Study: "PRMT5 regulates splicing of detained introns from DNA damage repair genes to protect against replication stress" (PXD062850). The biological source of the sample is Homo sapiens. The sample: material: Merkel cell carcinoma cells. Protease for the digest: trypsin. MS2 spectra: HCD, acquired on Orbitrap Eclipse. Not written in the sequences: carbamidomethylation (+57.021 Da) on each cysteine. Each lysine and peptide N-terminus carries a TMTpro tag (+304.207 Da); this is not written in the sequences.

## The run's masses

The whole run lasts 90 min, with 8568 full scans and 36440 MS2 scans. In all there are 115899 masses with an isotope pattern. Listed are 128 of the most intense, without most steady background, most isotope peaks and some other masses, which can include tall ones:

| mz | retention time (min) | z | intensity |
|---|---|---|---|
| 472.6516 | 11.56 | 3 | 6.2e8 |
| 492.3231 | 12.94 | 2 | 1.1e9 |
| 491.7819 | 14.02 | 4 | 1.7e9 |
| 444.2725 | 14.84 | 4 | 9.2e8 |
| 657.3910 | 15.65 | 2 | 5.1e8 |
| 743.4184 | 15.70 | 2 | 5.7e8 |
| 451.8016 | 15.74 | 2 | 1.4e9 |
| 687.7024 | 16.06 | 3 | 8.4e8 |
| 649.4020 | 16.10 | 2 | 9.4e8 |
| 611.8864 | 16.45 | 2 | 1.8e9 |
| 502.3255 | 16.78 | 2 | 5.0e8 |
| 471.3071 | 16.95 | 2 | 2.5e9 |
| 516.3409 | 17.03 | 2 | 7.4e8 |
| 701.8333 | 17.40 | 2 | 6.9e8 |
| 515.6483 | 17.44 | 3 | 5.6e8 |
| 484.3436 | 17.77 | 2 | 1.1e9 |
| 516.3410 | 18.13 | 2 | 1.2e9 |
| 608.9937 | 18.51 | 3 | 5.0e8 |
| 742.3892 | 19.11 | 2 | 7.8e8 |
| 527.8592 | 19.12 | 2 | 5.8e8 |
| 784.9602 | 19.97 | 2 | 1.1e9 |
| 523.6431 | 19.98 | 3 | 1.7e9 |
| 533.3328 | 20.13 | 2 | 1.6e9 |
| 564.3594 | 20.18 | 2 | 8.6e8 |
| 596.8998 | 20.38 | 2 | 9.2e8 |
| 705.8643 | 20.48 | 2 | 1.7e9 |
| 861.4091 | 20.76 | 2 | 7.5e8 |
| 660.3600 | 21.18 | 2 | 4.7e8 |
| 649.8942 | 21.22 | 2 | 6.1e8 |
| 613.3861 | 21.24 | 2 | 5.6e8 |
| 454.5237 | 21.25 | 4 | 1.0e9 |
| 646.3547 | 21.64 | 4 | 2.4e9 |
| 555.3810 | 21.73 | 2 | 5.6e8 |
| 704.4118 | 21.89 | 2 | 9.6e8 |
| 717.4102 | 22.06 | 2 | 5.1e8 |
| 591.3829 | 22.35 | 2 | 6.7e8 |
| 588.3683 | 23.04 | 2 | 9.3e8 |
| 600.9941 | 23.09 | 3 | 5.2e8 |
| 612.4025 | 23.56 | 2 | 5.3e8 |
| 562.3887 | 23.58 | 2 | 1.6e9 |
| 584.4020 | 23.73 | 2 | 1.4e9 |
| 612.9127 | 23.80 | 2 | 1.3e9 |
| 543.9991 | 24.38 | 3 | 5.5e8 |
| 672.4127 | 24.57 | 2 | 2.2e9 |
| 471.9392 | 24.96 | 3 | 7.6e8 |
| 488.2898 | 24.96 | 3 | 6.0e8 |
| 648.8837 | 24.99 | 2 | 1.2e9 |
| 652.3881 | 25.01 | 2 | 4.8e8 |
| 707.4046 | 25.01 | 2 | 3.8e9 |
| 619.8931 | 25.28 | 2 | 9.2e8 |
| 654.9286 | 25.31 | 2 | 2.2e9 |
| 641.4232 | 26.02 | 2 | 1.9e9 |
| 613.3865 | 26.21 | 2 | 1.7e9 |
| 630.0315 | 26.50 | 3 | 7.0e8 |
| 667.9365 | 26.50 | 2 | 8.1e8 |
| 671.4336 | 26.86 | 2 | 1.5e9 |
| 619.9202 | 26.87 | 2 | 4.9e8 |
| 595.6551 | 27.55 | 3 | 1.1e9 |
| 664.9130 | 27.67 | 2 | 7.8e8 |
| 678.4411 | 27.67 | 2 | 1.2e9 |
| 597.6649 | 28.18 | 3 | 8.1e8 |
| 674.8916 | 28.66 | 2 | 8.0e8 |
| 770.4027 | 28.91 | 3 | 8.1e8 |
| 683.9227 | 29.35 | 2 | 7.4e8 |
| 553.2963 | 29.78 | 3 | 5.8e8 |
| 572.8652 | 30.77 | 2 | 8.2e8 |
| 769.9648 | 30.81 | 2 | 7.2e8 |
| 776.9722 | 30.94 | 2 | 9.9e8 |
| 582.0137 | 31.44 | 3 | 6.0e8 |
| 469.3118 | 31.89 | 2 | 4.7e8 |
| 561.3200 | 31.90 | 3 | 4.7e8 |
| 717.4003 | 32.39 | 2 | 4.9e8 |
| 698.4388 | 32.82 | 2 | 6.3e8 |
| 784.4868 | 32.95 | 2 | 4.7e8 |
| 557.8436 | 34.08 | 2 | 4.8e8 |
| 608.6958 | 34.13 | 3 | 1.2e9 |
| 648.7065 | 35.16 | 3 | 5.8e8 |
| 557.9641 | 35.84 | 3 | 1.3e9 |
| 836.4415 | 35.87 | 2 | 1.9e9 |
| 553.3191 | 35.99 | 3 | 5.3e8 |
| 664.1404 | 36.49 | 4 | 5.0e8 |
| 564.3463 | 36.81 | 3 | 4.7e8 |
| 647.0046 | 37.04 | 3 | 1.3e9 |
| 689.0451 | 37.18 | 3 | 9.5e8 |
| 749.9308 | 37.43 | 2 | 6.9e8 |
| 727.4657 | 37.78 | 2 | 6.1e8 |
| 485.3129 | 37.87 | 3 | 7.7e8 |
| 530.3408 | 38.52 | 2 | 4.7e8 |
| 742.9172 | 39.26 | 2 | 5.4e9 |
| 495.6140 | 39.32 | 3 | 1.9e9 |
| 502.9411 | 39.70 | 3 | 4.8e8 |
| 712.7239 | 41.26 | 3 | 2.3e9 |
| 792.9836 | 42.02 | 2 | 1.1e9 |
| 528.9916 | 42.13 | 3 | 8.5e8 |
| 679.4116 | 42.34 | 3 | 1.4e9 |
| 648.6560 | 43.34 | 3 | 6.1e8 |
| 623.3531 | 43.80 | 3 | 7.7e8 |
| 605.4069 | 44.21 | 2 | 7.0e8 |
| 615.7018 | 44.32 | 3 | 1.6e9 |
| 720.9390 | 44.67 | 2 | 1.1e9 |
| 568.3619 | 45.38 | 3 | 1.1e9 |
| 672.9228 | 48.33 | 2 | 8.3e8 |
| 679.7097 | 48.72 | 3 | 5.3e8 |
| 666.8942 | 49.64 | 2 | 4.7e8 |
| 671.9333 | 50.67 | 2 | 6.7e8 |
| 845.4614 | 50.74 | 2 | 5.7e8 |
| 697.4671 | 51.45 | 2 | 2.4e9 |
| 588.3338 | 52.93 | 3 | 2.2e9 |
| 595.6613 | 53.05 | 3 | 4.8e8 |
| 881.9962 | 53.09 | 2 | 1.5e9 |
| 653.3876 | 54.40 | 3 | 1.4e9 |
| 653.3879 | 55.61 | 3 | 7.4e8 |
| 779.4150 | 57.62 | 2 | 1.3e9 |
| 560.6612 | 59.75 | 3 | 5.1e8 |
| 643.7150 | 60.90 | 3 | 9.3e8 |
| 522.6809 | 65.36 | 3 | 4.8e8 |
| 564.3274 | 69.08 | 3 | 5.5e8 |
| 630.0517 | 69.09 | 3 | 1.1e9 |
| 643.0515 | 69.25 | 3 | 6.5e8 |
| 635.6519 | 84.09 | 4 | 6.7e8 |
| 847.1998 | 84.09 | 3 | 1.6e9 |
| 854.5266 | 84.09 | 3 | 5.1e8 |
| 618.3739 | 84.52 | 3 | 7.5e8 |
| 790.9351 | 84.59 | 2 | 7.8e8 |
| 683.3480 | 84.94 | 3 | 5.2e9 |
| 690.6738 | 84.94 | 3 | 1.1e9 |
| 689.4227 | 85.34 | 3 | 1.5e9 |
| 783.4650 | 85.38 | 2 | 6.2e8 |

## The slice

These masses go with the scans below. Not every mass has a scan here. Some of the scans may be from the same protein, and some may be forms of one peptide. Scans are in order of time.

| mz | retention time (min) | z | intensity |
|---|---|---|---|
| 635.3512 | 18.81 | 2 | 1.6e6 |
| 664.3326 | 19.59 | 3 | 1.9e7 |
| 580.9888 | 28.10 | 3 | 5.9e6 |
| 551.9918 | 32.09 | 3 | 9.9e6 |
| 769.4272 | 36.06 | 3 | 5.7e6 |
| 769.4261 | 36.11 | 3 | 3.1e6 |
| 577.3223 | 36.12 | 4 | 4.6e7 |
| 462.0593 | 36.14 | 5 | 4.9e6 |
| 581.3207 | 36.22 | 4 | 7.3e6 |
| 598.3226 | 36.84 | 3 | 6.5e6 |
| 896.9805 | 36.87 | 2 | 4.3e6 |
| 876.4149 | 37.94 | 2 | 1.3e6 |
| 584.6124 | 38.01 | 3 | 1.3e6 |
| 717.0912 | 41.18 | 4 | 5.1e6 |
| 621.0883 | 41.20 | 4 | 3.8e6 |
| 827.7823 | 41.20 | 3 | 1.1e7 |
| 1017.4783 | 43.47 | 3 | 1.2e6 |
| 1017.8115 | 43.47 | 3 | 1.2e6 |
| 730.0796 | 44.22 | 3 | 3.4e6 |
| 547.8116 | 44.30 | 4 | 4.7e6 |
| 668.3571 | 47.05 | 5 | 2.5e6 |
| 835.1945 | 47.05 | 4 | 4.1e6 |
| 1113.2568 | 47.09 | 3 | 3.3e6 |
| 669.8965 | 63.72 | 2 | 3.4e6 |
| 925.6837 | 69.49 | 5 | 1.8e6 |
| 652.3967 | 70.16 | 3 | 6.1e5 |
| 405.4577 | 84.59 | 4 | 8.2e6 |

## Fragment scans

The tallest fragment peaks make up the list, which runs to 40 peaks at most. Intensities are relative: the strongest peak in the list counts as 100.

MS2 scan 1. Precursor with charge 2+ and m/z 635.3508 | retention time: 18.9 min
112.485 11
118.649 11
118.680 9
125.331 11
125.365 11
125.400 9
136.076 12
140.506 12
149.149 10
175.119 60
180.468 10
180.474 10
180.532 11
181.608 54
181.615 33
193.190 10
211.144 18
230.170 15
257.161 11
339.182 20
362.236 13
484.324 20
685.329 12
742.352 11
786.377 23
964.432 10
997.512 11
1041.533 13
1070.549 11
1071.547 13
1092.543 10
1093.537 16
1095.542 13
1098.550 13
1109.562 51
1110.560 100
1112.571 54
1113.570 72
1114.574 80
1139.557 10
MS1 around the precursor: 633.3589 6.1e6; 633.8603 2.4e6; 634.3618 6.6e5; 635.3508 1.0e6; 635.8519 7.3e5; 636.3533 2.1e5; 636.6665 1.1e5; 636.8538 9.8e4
Assigned peaks: 175.119 y1, 484.324 y4, 362.236 b1, 685.329 b3, 786.377 b4, 257.161 y2-NH3, 136.076 immonium Y
ID: GYCTPLVR
Match probability: 0.95
Source protein: Inositol hexakisphosphate and diphosphoinositol-pentakisphosphate kinase 2 (PPIP5K2, O43314)

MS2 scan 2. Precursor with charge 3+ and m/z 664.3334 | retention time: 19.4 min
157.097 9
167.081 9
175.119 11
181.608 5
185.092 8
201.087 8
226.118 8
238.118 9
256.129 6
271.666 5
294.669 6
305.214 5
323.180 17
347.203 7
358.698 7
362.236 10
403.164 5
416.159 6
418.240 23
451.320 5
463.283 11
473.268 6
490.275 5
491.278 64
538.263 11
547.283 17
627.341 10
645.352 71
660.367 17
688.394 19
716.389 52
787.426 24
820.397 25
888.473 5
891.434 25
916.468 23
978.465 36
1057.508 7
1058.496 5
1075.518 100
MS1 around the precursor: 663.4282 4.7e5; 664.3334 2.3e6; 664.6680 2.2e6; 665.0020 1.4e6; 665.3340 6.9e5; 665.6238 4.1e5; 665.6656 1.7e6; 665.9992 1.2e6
Assigned peaks: 175.119 y1, 347.203 y3, 418.240 y4, 547.283 y5, 660.367 y6, 820.397 y7, 891.434 y8, 978.465 y9, 1075.518 y10, 538.263 y10++, 362.236 b1, 491.278 b2, 645.352 b4, 716.389 b5, 787.426 b6, 916.468 b7, 1057.508 y10-H2O, 1058.496 y10-NH3, 473.268 b2-H2O, 627.341 b4-H2O, 463.283 a2, 688.394 a5, 888.473 a7, 157.097 PS-CO internal, 167.081 PS-H2O internal, 185.092 PS internal, 201.087 AE internal, 226.118 PGA internal, 238.118 PSA-H2O internal, 256.129 PSA internal, 403.164 CLE internal, 416.159 PSAC internal, 305.214 tag ion
ID: GEPGAAEPSACLEAATR
Match probability: 0.99
Source protein: Uncharacterized protein KIAA2013 (KIAA2013, Q8IYS2)

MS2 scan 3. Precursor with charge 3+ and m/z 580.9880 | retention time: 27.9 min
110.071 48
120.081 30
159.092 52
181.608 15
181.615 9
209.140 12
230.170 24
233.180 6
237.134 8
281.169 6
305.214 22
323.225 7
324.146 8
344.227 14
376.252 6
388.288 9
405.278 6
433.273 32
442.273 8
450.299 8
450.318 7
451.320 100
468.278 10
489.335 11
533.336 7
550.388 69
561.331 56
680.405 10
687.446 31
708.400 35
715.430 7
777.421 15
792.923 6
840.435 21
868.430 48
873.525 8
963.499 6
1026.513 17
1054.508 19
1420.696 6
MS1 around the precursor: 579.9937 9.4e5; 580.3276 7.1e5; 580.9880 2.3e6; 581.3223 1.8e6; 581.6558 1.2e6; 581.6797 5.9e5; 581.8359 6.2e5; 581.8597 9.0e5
Assigned peaks: 451.320 y1, 550.388 y2, 687.446 y3, 344.227 y3++, 873.525 y4, 433.273 b1, 561.331 b2, 708.400 b3, 868.430 b4, 1054.508 b5, 405.278 a1, 533.336 a2, 680.405 a3, 840.435 a4, 1026.513 a5, 209.140 HV-CO internal, 237.134 HV internal, 324.146 WH internal, 110.071 immonium H, 120.081 immonium F, 159.092 immonium W, 305.214 tag ion
ID: QQFCWHVK
Match probability: 0.99
Source protein: Box C/D snoRNA protein 1 (ZNHIT6, Q9NWK9)

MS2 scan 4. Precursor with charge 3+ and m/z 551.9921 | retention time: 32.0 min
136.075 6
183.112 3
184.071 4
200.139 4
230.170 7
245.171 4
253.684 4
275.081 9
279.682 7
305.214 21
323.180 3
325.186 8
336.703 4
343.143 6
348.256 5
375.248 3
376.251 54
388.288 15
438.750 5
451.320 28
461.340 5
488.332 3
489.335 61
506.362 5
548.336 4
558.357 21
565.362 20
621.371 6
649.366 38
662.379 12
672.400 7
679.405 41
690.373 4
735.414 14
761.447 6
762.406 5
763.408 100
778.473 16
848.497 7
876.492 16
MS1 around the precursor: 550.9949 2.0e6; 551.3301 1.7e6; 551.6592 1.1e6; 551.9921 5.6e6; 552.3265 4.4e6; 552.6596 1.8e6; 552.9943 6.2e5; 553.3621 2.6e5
Assigned peaks: 451.320 y1, 565.362 y2, 679.405 y3, 778.473 y4, 376.251 b1, 489.335 b2, 649.366 b3, 763.408 b4, 876.492 b5, 548.336 y2-NH3, 662.379 y3-NH3, 761.447 y4-NH3, 348.256 a1, 461.340 a2, 621.371 a3, 735.414 a4, 848.497 a5, 275.081 CN internal, 305.214 tag ion
ID: ALCNIVNNK
Match probability: 0.99
Source protein: Checkpoint protein HUS1 (HUS1, O60921)

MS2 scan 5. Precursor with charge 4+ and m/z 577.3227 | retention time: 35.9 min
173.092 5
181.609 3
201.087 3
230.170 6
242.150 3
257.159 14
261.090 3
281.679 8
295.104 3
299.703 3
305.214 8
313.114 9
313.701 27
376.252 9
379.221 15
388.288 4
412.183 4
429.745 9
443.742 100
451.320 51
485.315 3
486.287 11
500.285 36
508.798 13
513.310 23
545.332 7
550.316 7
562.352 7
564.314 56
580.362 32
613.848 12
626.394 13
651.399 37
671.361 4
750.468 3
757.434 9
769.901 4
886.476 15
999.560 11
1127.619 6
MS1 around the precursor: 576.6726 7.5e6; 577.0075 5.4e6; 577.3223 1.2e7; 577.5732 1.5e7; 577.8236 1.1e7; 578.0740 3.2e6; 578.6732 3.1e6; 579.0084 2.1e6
Assigned peaks: 451.320 y1, 580.362 y2, 651.399 y3, 750.468 y4, 376.252 b1, 513.310 b2, 257.159 b2++, 626.394 b3, 313.701 b3++, 757.434 b4, 379.221 b4++, 886.476 b5, 443.742 b5++, 999.560 b6, 500.285 b6++, 1127.619 b7, 564.314 b7++, 613.848 b8++, 671.361 b9++, 562.352 y2-H2O, 281.679 y2-H2O++, 769.901 b12-H2O++, 485.315 a2, 173.092 AE-CO internal, 201.087 AE internal, 242.150 IQ internal, 261.090 ME internal, 305.214 tag ion
ID: AHLMEIQVN[Deamidated]GGTVAEK
Match probability: 0.98
Source protein: Large ribosomal subunit protein uL3 (RPL3, P39023)

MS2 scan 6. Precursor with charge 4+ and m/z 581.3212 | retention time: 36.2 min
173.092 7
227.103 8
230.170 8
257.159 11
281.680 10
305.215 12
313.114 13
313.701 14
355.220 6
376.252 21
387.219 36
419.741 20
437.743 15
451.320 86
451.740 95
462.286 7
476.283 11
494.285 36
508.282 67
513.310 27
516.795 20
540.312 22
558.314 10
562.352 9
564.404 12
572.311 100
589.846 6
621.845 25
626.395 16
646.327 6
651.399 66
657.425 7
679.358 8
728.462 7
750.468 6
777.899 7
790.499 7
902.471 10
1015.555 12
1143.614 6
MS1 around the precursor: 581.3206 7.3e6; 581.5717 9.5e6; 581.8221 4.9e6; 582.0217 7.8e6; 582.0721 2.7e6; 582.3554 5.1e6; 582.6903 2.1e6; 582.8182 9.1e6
Compared with scan 5, the neutral mass is about 15.99 Da heavier. Recurring here: scan 5's b1, b2, b2++, b3, b3++, y1, y3 and y4. Moved by the same mass, divided by the ion's charge: scan 5's b4++ to 387.219, b5 to 902.471, b5++ to 451.740, b6 to 1015.555, b6++ to 508.282.
Assigned peaks: 451.320 y1, 651.399 y3, 750.468 y4, 376.252 b1, 513.310 b2, 257.159 b2++, 626.395 b3, 313.701 b3++, 387.219 b4++, 902.471 b5, 451.740 b5++, 1015.555 b6, 508.282 b6++, 1143.614 b7, 572.311 b7++, 621.845 b8++, 679.358 b9++, 562.352 y2-H2O, 281.680 y2-H2O++, 777.899 b12-H2O++, 305.215 tag ion
ID: AHLM[Oxidation]EIQVN[Deamidated]GGTVAEK
Match probability: 0.98
Source protein: Large ribosomal subunit protein uL3 (RPL3, P39023)

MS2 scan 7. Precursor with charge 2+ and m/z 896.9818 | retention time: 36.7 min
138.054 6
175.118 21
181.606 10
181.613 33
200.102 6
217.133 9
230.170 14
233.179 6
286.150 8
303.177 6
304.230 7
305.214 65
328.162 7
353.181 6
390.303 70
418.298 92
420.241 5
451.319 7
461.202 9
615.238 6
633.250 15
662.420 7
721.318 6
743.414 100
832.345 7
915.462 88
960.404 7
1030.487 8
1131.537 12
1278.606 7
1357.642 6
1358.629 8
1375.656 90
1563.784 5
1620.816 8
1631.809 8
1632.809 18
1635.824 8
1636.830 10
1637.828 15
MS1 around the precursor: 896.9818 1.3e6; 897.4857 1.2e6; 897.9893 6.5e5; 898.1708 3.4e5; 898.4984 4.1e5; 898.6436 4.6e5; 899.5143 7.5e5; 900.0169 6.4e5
Assigned peaks: 175.118 y1, 303.177 y2, 743.414 y6, 915.462 y8, 1030.487 y9, 1131.537 y10, 1278.606 y11, 1375.656 y12, 418.298 b1, 662.420 b3, 286.150 y2-NH3, 1357.642 y12-H2O, 1358.629 y12-NH3, 390.303 a1, 200.102 AQ internal, 328.162 AQQ internal, 461.202 PFTD internal, 633.250 PFTDGD internal, 305.214 tag ion
ID: LPFTDGDAQQLQR
Match probability: 0.99
Source protein: Rap1 GTPase-activating protein 2 (RAP1GAP2, Q684P5)

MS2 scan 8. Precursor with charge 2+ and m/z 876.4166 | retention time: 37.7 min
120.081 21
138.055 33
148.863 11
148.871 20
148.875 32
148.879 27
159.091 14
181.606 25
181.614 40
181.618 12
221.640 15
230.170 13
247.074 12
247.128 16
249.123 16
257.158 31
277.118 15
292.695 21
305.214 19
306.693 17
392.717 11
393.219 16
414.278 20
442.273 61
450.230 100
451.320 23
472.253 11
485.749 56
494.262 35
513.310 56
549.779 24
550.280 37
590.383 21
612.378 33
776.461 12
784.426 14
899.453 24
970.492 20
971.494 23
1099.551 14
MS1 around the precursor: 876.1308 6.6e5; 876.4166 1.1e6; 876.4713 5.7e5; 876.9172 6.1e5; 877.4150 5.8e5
Assigned peaks: 247.128 y2, 442.273 b1, 513.310 b2, 612.378 b3, 784.426 b5, 899.453 b6, 450.230 b6++, 970.492 b7, 485.749 b7++, 549.779 b8++, 414.278 a1, 247.074 MD internal, 249.123 FE-CO internal, 277.118 FE internal, 120.081 immonium F, 305.214 tag ion, 971.494 b7 iso1
ID: HAVGDDAQFEMDI
Match probability: 0.99
Source protein: Eukaryotic translation initiation factor 4E-binding protein 2 (EIF4EBP2, Q13542)

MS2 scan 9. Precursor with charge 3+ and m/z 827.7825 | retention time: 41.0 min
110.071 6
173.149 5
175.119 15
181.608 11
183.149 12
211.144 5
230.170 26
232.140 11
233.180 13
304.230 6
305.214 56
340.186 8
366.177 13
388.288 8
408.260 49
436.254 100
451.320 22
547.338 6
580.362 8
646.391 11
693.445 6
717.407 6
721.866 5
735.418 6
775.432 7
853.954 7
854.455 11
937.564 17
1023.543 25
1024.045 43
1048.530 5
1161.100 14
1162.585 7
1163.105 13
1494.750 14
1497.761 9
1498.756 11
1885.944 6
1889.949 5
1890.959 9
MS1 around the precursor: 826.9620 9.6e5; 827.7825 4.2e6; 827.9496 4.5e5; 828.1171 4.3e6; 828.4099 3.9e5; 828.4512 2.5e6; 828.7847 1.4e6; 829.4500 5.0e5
Assigned peaks: 451.320 y1, 580.362 y2, 693.445 y3, 937.564 y5, 547.338 y6++, 717.407 y9++, 853.954 y12++, 1023.543 y15++, 436.254 b1, 646.391 b3, 775.432 b4, 1048.530 b7, 408.260 a1, 183.149 PI-CO internal, 211.144 PI internal, 340.186 PIE internal, 305.214 tag ion, 854.455 y12++ iso1, 1024.045 y15++ iso1
ID: MPIEGSENPERPFLEK
Match probability: 0.99
Source protein: Cyclin-T1 (CCNT1, O60563)

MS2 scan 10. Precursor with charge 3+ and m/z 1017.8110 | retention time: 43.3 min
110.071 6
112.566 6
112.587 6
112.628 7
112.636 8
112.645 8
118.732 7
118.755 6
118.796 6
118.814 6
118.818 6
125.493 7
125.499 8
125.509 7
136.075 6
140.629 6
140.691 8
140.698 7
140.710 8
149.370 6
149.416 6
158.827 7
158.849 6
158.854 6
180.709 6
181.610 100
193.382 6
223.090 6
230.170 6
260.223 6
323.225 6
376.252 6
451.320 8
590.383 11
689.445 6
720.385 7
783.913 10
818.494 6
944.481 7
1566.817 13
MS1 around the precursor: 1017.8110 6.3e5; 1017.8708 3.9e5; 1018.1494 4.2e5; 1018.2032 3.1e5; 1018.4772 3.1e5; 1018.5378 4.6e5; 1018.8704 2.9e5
Assigned peaks: 451.320 y1, 944.481 y5, 720.385 b4, 110.071 immonium H, 136.075 immonium Y
ID: NSVDLDDYEEEQDHLDACFK picked at isotope +1
Match probability: 0.60
Source protein: Lysine-specific demethylase PHF2 (PHF2, O75151), if the peptide is right

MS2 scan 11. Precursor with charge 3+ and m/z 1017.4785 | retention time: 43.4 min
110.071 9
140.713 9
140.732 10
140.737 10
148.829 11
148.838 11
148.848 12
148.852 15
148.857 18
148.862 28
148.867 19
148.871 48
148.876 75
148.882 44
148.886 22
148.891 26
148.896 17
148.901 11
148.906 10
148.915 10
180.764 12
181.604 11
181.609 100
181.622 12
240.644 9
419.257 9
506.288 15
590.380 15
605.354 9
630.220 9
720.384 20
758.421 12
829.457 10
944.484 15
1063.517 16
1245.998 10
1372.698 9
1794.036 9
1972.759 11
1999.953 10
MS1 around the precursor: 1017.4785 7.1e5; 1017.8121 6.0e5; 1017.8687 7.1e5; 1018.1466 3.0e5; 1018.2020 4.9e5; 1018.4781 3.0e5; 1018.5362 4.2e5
Assigned peaks: 758.421 y3, 829.457 y4, 944.484 y5, 419.257 b1, 506.288 b2, 605.354 b3, 720.384 b4, 1063.517 b7, 110.071 immonium H
ID: NSVDLDDYEEEQDHLDACFK
Match probability: 0.90
Source protein: Lysine-specific demethylase PHF2 (PHF2, O75151)

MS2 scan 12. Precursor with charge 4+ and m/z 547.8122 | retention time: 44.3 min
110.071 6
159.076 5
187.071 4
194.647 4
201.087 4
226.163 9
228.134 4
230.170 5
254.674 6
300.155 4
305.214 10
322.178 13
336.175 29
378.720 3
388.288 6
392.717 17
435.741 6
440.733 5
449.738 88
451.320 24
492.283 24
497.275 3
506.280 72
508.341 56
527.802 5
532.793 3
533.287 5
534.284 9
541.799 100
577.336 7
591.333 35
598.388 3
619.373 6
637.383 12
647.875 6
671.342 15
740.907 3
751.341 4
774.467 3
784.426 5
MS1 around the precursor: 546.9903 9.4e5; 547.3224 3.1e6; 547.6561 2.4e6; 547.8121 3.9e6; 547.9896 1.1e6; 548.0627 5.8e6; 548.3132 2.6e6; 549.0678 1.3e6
Assigned peaks: 451.320 y1, 226.163 y1++, 508.341 y2, 254.674 y2++, 637.383 y3, 534.284 b2, 671.342 b3, 336.175 b3++, 784.426 b4, 392.717 b4++, 449.738 b5++, 506.280 b6++, 541.799 b7++, 591.333 b8++, 647.875 b9++, 740.907 b11++, 619.373 y3-H2O, 440.733 b5-H2O++, 497.275 b6-H2O++, 532.793 b7-H2O++, 533.287 b7-NH3++, 159.076 AD-CO internal, 187.071 AD internal, 201.087 AE internal, 228.134 IN internal, 300.155 LAD internal, 110.071 immonium H, 305.214 tag ion
ID: NDHINLAVLADAEGK
Match probability: 0.99
Source protein: Uncharacterized protein KIAA2013 (KIAA2013, Q8IYS2)

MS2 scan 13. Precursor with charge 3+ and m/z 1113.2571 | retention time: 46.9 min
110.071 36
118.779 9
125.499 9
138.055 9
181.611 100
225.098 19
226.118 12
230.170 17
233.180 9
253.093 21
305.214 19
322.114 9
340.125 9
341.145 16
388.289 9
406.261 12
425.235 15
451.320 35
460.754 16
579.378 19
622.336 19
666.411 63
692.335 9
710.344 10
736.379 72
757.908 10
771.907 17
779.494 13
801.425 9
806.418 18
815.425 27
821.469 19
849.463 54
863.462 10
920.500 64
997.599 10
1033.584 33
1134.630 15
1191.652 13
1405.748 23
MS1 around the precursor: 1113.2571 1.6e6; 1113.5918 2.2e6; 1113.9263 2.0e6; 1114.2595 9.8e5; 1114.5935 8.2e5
Assigned peaks: 451.320 y1, 579.378 y2, 666.411 y3, 779.494 y4, 997.599 y6, 406.261 b1, 622.336 b3, 736.379 b4, 849.463 b5, 920.500 b6, 1033.584 b7, 1134.630 b8, 1191.652 b9, 1405.748 b11, 771.907 b12++, 815.425 b13++, 806.418 b13-H2O++, 821.469 a5, 225.098 HS internal, 226.118 PQ internal, 253.093 DH internal, 322.114 DHS-H2O internal, 340.125 DHS internal, 341.145 PQD internal, 110.071 immonium H, 305.214 tag ion
ID: TSENLALTGVDHSLPQDGSNAFISQK
Match probability: 0.99
Source protein: Cyclin-T1 (CCNT1, O60563)

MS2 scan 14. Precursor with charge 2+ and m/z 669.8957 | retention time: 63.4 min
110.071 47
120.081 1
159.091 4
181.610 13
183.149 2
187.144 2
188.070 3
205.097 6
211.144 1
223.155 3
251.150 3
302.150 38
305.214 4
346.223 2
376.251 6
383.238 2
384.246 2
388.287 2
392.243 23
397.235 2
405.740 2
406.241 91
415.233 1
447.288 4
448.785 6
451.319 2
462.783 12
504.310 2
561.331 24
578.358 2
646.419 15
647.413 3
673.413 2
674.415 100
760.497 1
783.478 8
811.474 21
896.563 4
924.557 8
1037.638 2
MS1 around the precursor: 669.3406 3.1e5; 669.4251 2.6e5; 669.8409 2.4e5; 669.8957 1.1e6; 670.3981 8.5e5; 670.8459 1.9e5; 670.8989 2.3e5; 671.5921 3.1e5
Assigned peaks: 205.097 y1, 302.150 y2, 415.233 y3, 376.251 b1, 447.288 b2, 504.310 b3, 561.331 b4, 674.415 b5, 811.474 b6, 406.241 b6++, 924.557 b7, 462.783 b7++, 1037.638 b8, 397.235 b6-H2O++, 646.419 a5, 783.478 a6, 896.563 a7, 183.149 LP-CO internal, 211.144 LP internal, 223.155 LH-CO internal, 251.150 LH internal, 110.071 immonium H, 159.091 immonium W, 305.214 tag ion
ID: AAGGLHLLPW
Match probability: 0.99
Source protein: Uncharacterized protein KIAA2013 (KIAA2013, Q8IYS2)

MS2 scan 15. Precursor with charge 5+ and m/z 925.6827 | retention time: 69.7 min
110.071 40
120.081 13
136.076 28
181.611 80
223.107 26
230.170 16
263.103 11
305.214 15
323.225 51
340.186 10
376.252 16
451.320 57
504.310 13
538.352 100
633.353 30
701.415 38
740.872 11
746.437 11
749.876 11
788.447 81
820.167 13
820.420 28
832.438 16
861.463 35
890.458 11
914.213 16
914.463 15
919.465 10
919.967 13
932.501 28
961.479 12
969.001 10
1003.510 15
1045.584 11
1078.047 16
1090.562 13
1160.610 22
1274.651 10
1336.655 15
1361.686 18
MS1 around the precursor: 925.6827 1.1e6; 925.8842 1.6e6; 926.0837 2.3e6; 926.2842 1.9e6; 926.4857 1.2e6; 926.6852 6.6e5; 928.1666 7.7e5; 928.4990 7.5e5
Assigned peaks: 451.320 y1, 861.463 b5, 932.501 b6, 749.876 b11++, 919.465 b14++, 1274.651 b17++, 740.872 b11-H2O++, 340.186 PIE internal, 110.071 immonium H, 120.081 immonium F, 136.076 immonium Y, 305.214 tag ion, 919.967 b14++ iso1
ID: VSWSPAEDHNAPIEKYDIEFEDKEMAPEK picked at isotope +3
Match probability: 0.35
Next best: QGHSHSADWWSYGVLM[Oxidation]FEMLTGSLPFQGKDRK (confidence 0.20); VSWSPAEDHN[Deamidated]APIEKYDIEFEDKEMAPEK picked at isotope +2 (confidence 0.05)
Source protein: Neural cell adhesion molecule L1 (L1CAM, P32004), if the peptide is right

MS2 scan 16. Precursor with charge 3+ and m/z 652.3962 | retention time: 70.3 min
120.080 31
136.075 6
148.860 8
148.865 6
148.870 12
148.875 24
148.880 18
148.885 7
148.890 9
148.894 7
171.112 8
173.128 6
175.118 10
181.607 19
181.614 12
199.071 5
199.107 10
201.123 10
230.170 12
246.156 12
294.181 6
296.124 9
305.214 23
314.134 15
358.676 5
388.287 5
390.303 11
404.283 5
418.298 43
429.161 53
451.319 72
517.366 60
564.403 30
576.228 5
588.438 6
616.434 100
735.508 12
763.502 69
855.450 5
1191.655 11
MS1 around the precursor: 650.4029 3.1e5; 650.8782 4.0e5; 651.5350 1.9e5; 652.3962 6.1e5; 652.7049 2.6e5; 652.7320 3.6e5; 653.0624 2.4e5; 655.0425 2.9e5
Assigned peaks: 451.319 y1, 564.403 y2, 418.298 b1, 517.366 b2, 616.434 b3, 763.502 b4, 1191.655 b8, 390.303 a1, 588.438 a3, 735.508 a4, 171.112 PT-CO internal, 173.128 IS-CO internal, 199.107 PT internal, 201.123 IS internal, 296.124 PTD-H2O internal, 314.134 PTD internal, 429.161 PTDD internal, 120.080 immonium F, 305.214 tag ion
ID: LVVFPTDDISLK
Match probability: 0.99
Source protein: Neural cell adhesion molecule L1 (L1CAM, P32004)

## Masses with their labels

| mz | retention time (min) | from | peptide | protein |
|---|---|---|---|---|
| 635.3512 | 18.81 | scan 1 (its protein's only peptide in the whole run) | GYCTPLVR | PPIP5K2 (rests on one peptide) |
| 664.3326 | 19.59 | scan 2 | GEPGAAEPSACLEAATR | KIAA2013 |
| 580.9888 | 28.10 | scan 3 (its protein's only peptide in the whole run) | QQFCWHVK | ZNHIT6 (rests on one peptide) |
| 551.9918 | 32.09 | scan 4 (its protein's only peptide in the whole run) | ALCNIVNNK | HUS1 (rests on one peptide) |
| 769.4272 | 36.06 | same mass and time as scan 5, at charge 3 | AHLMEIQVN[Deamidated]GGTVAEK | RPL3 |
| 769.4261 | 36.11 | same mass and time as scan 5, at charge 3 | AHLMEIQVN[Deamidated]GGTVAEK | RPL3 |
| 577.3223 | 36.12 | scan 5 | AHLMEIQVN[Deamidated]GGTVAEK | RPL3 |
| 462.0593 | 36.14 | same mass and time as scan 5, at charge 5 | AHLMEIQVN[Deamidated]GGTVAEK | RPL3 |
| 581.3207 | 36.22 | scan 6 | AHLM[Oxidation]EIQVN[Deamidated]GGTVAEK | RPL3 |
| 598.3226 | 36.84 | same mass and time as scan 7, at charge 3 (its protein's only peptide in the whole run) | LPFTDGDAQQLQR | RAP1GAP2 (rests on one peptide) |
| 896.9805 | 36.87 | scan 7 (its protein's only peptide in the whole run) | LPFTDGDAQQLQR | RAP1GAP2 (rests on one peptide) |
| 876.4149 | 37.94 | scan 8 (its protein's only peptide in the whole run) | HAVGDDAQFEMDI | EIF4EBP2 (rests on one peptide) |
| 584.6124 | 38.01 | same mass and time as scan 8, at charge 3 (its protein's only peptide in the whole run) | HAVGDDAQFEMDI | EIF4EBP2 (rests on one peptide) |
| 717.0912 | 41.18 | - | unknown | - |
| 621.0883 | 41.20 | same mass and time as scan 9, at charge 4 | MPIEGSENPERPFLEK | CCNT1 |
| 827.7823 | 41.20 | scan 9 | MPIEGSENPERPFLEK | CCNT1 |
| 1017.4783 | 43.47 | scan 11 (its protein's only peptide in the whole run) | NSVDLDDYEEEQDHLDACFK | PHF2 (rests on one peptide) |
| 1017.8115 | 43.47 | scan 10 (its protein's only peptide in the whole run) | NSVDLDDYEEEQDHLDACFK picked at isotope +1 (uncertain) | PHF2, if the peptide is right (rests on one peptide) |
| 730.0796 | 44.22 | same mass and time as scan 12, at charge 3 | NDHINLAVLADAEGK | KIAA2013 |
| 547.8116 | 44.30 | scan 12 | NDHINLAVLADAEGK | KIAA2013 |
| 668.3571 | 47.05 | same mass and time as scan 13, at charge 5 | TSENLALTGVDHSLPQDGSNAFISQK | CCNT1 |
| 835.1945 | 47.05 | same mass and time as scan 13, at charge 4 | TSENLALTGVDHSLPQDGSNAFISQK | CCNT1 |
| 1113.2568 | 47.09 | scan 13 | TSENLALTGVDHSLPQDGSNAFISQK | CCNT1 |
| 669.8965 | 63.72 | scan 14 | AAGGLHLLPW | KIAA2013 |
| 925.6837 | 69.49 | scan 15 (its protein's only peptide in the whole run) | VSWSPAEDHNAPIEKYDIEFEDKEMAPEK picked at isotope +3 (only a guess) | L1CAM, if the peptide is right (rests on one peptide) |
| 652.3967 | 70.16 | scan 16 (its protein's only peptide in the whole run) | LVVFPTDDISLK | L1CAM (rests on one peptide) |
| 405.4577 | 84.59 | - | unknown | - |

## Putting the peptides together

- Scans 2, 12 and 14: 3 peptides of Uncharacterized protein KIAA2013 (KIAA2013, Q8IYS2). These scans cover residues 43-52, 55-71 and 490-504 of its 634 residues.
- Scans 9 and 13: 2 peptides of Cyclin-T1 (CCNT1, O60563). These scans cover residues 351-376 and 439-454 of its 726 residues.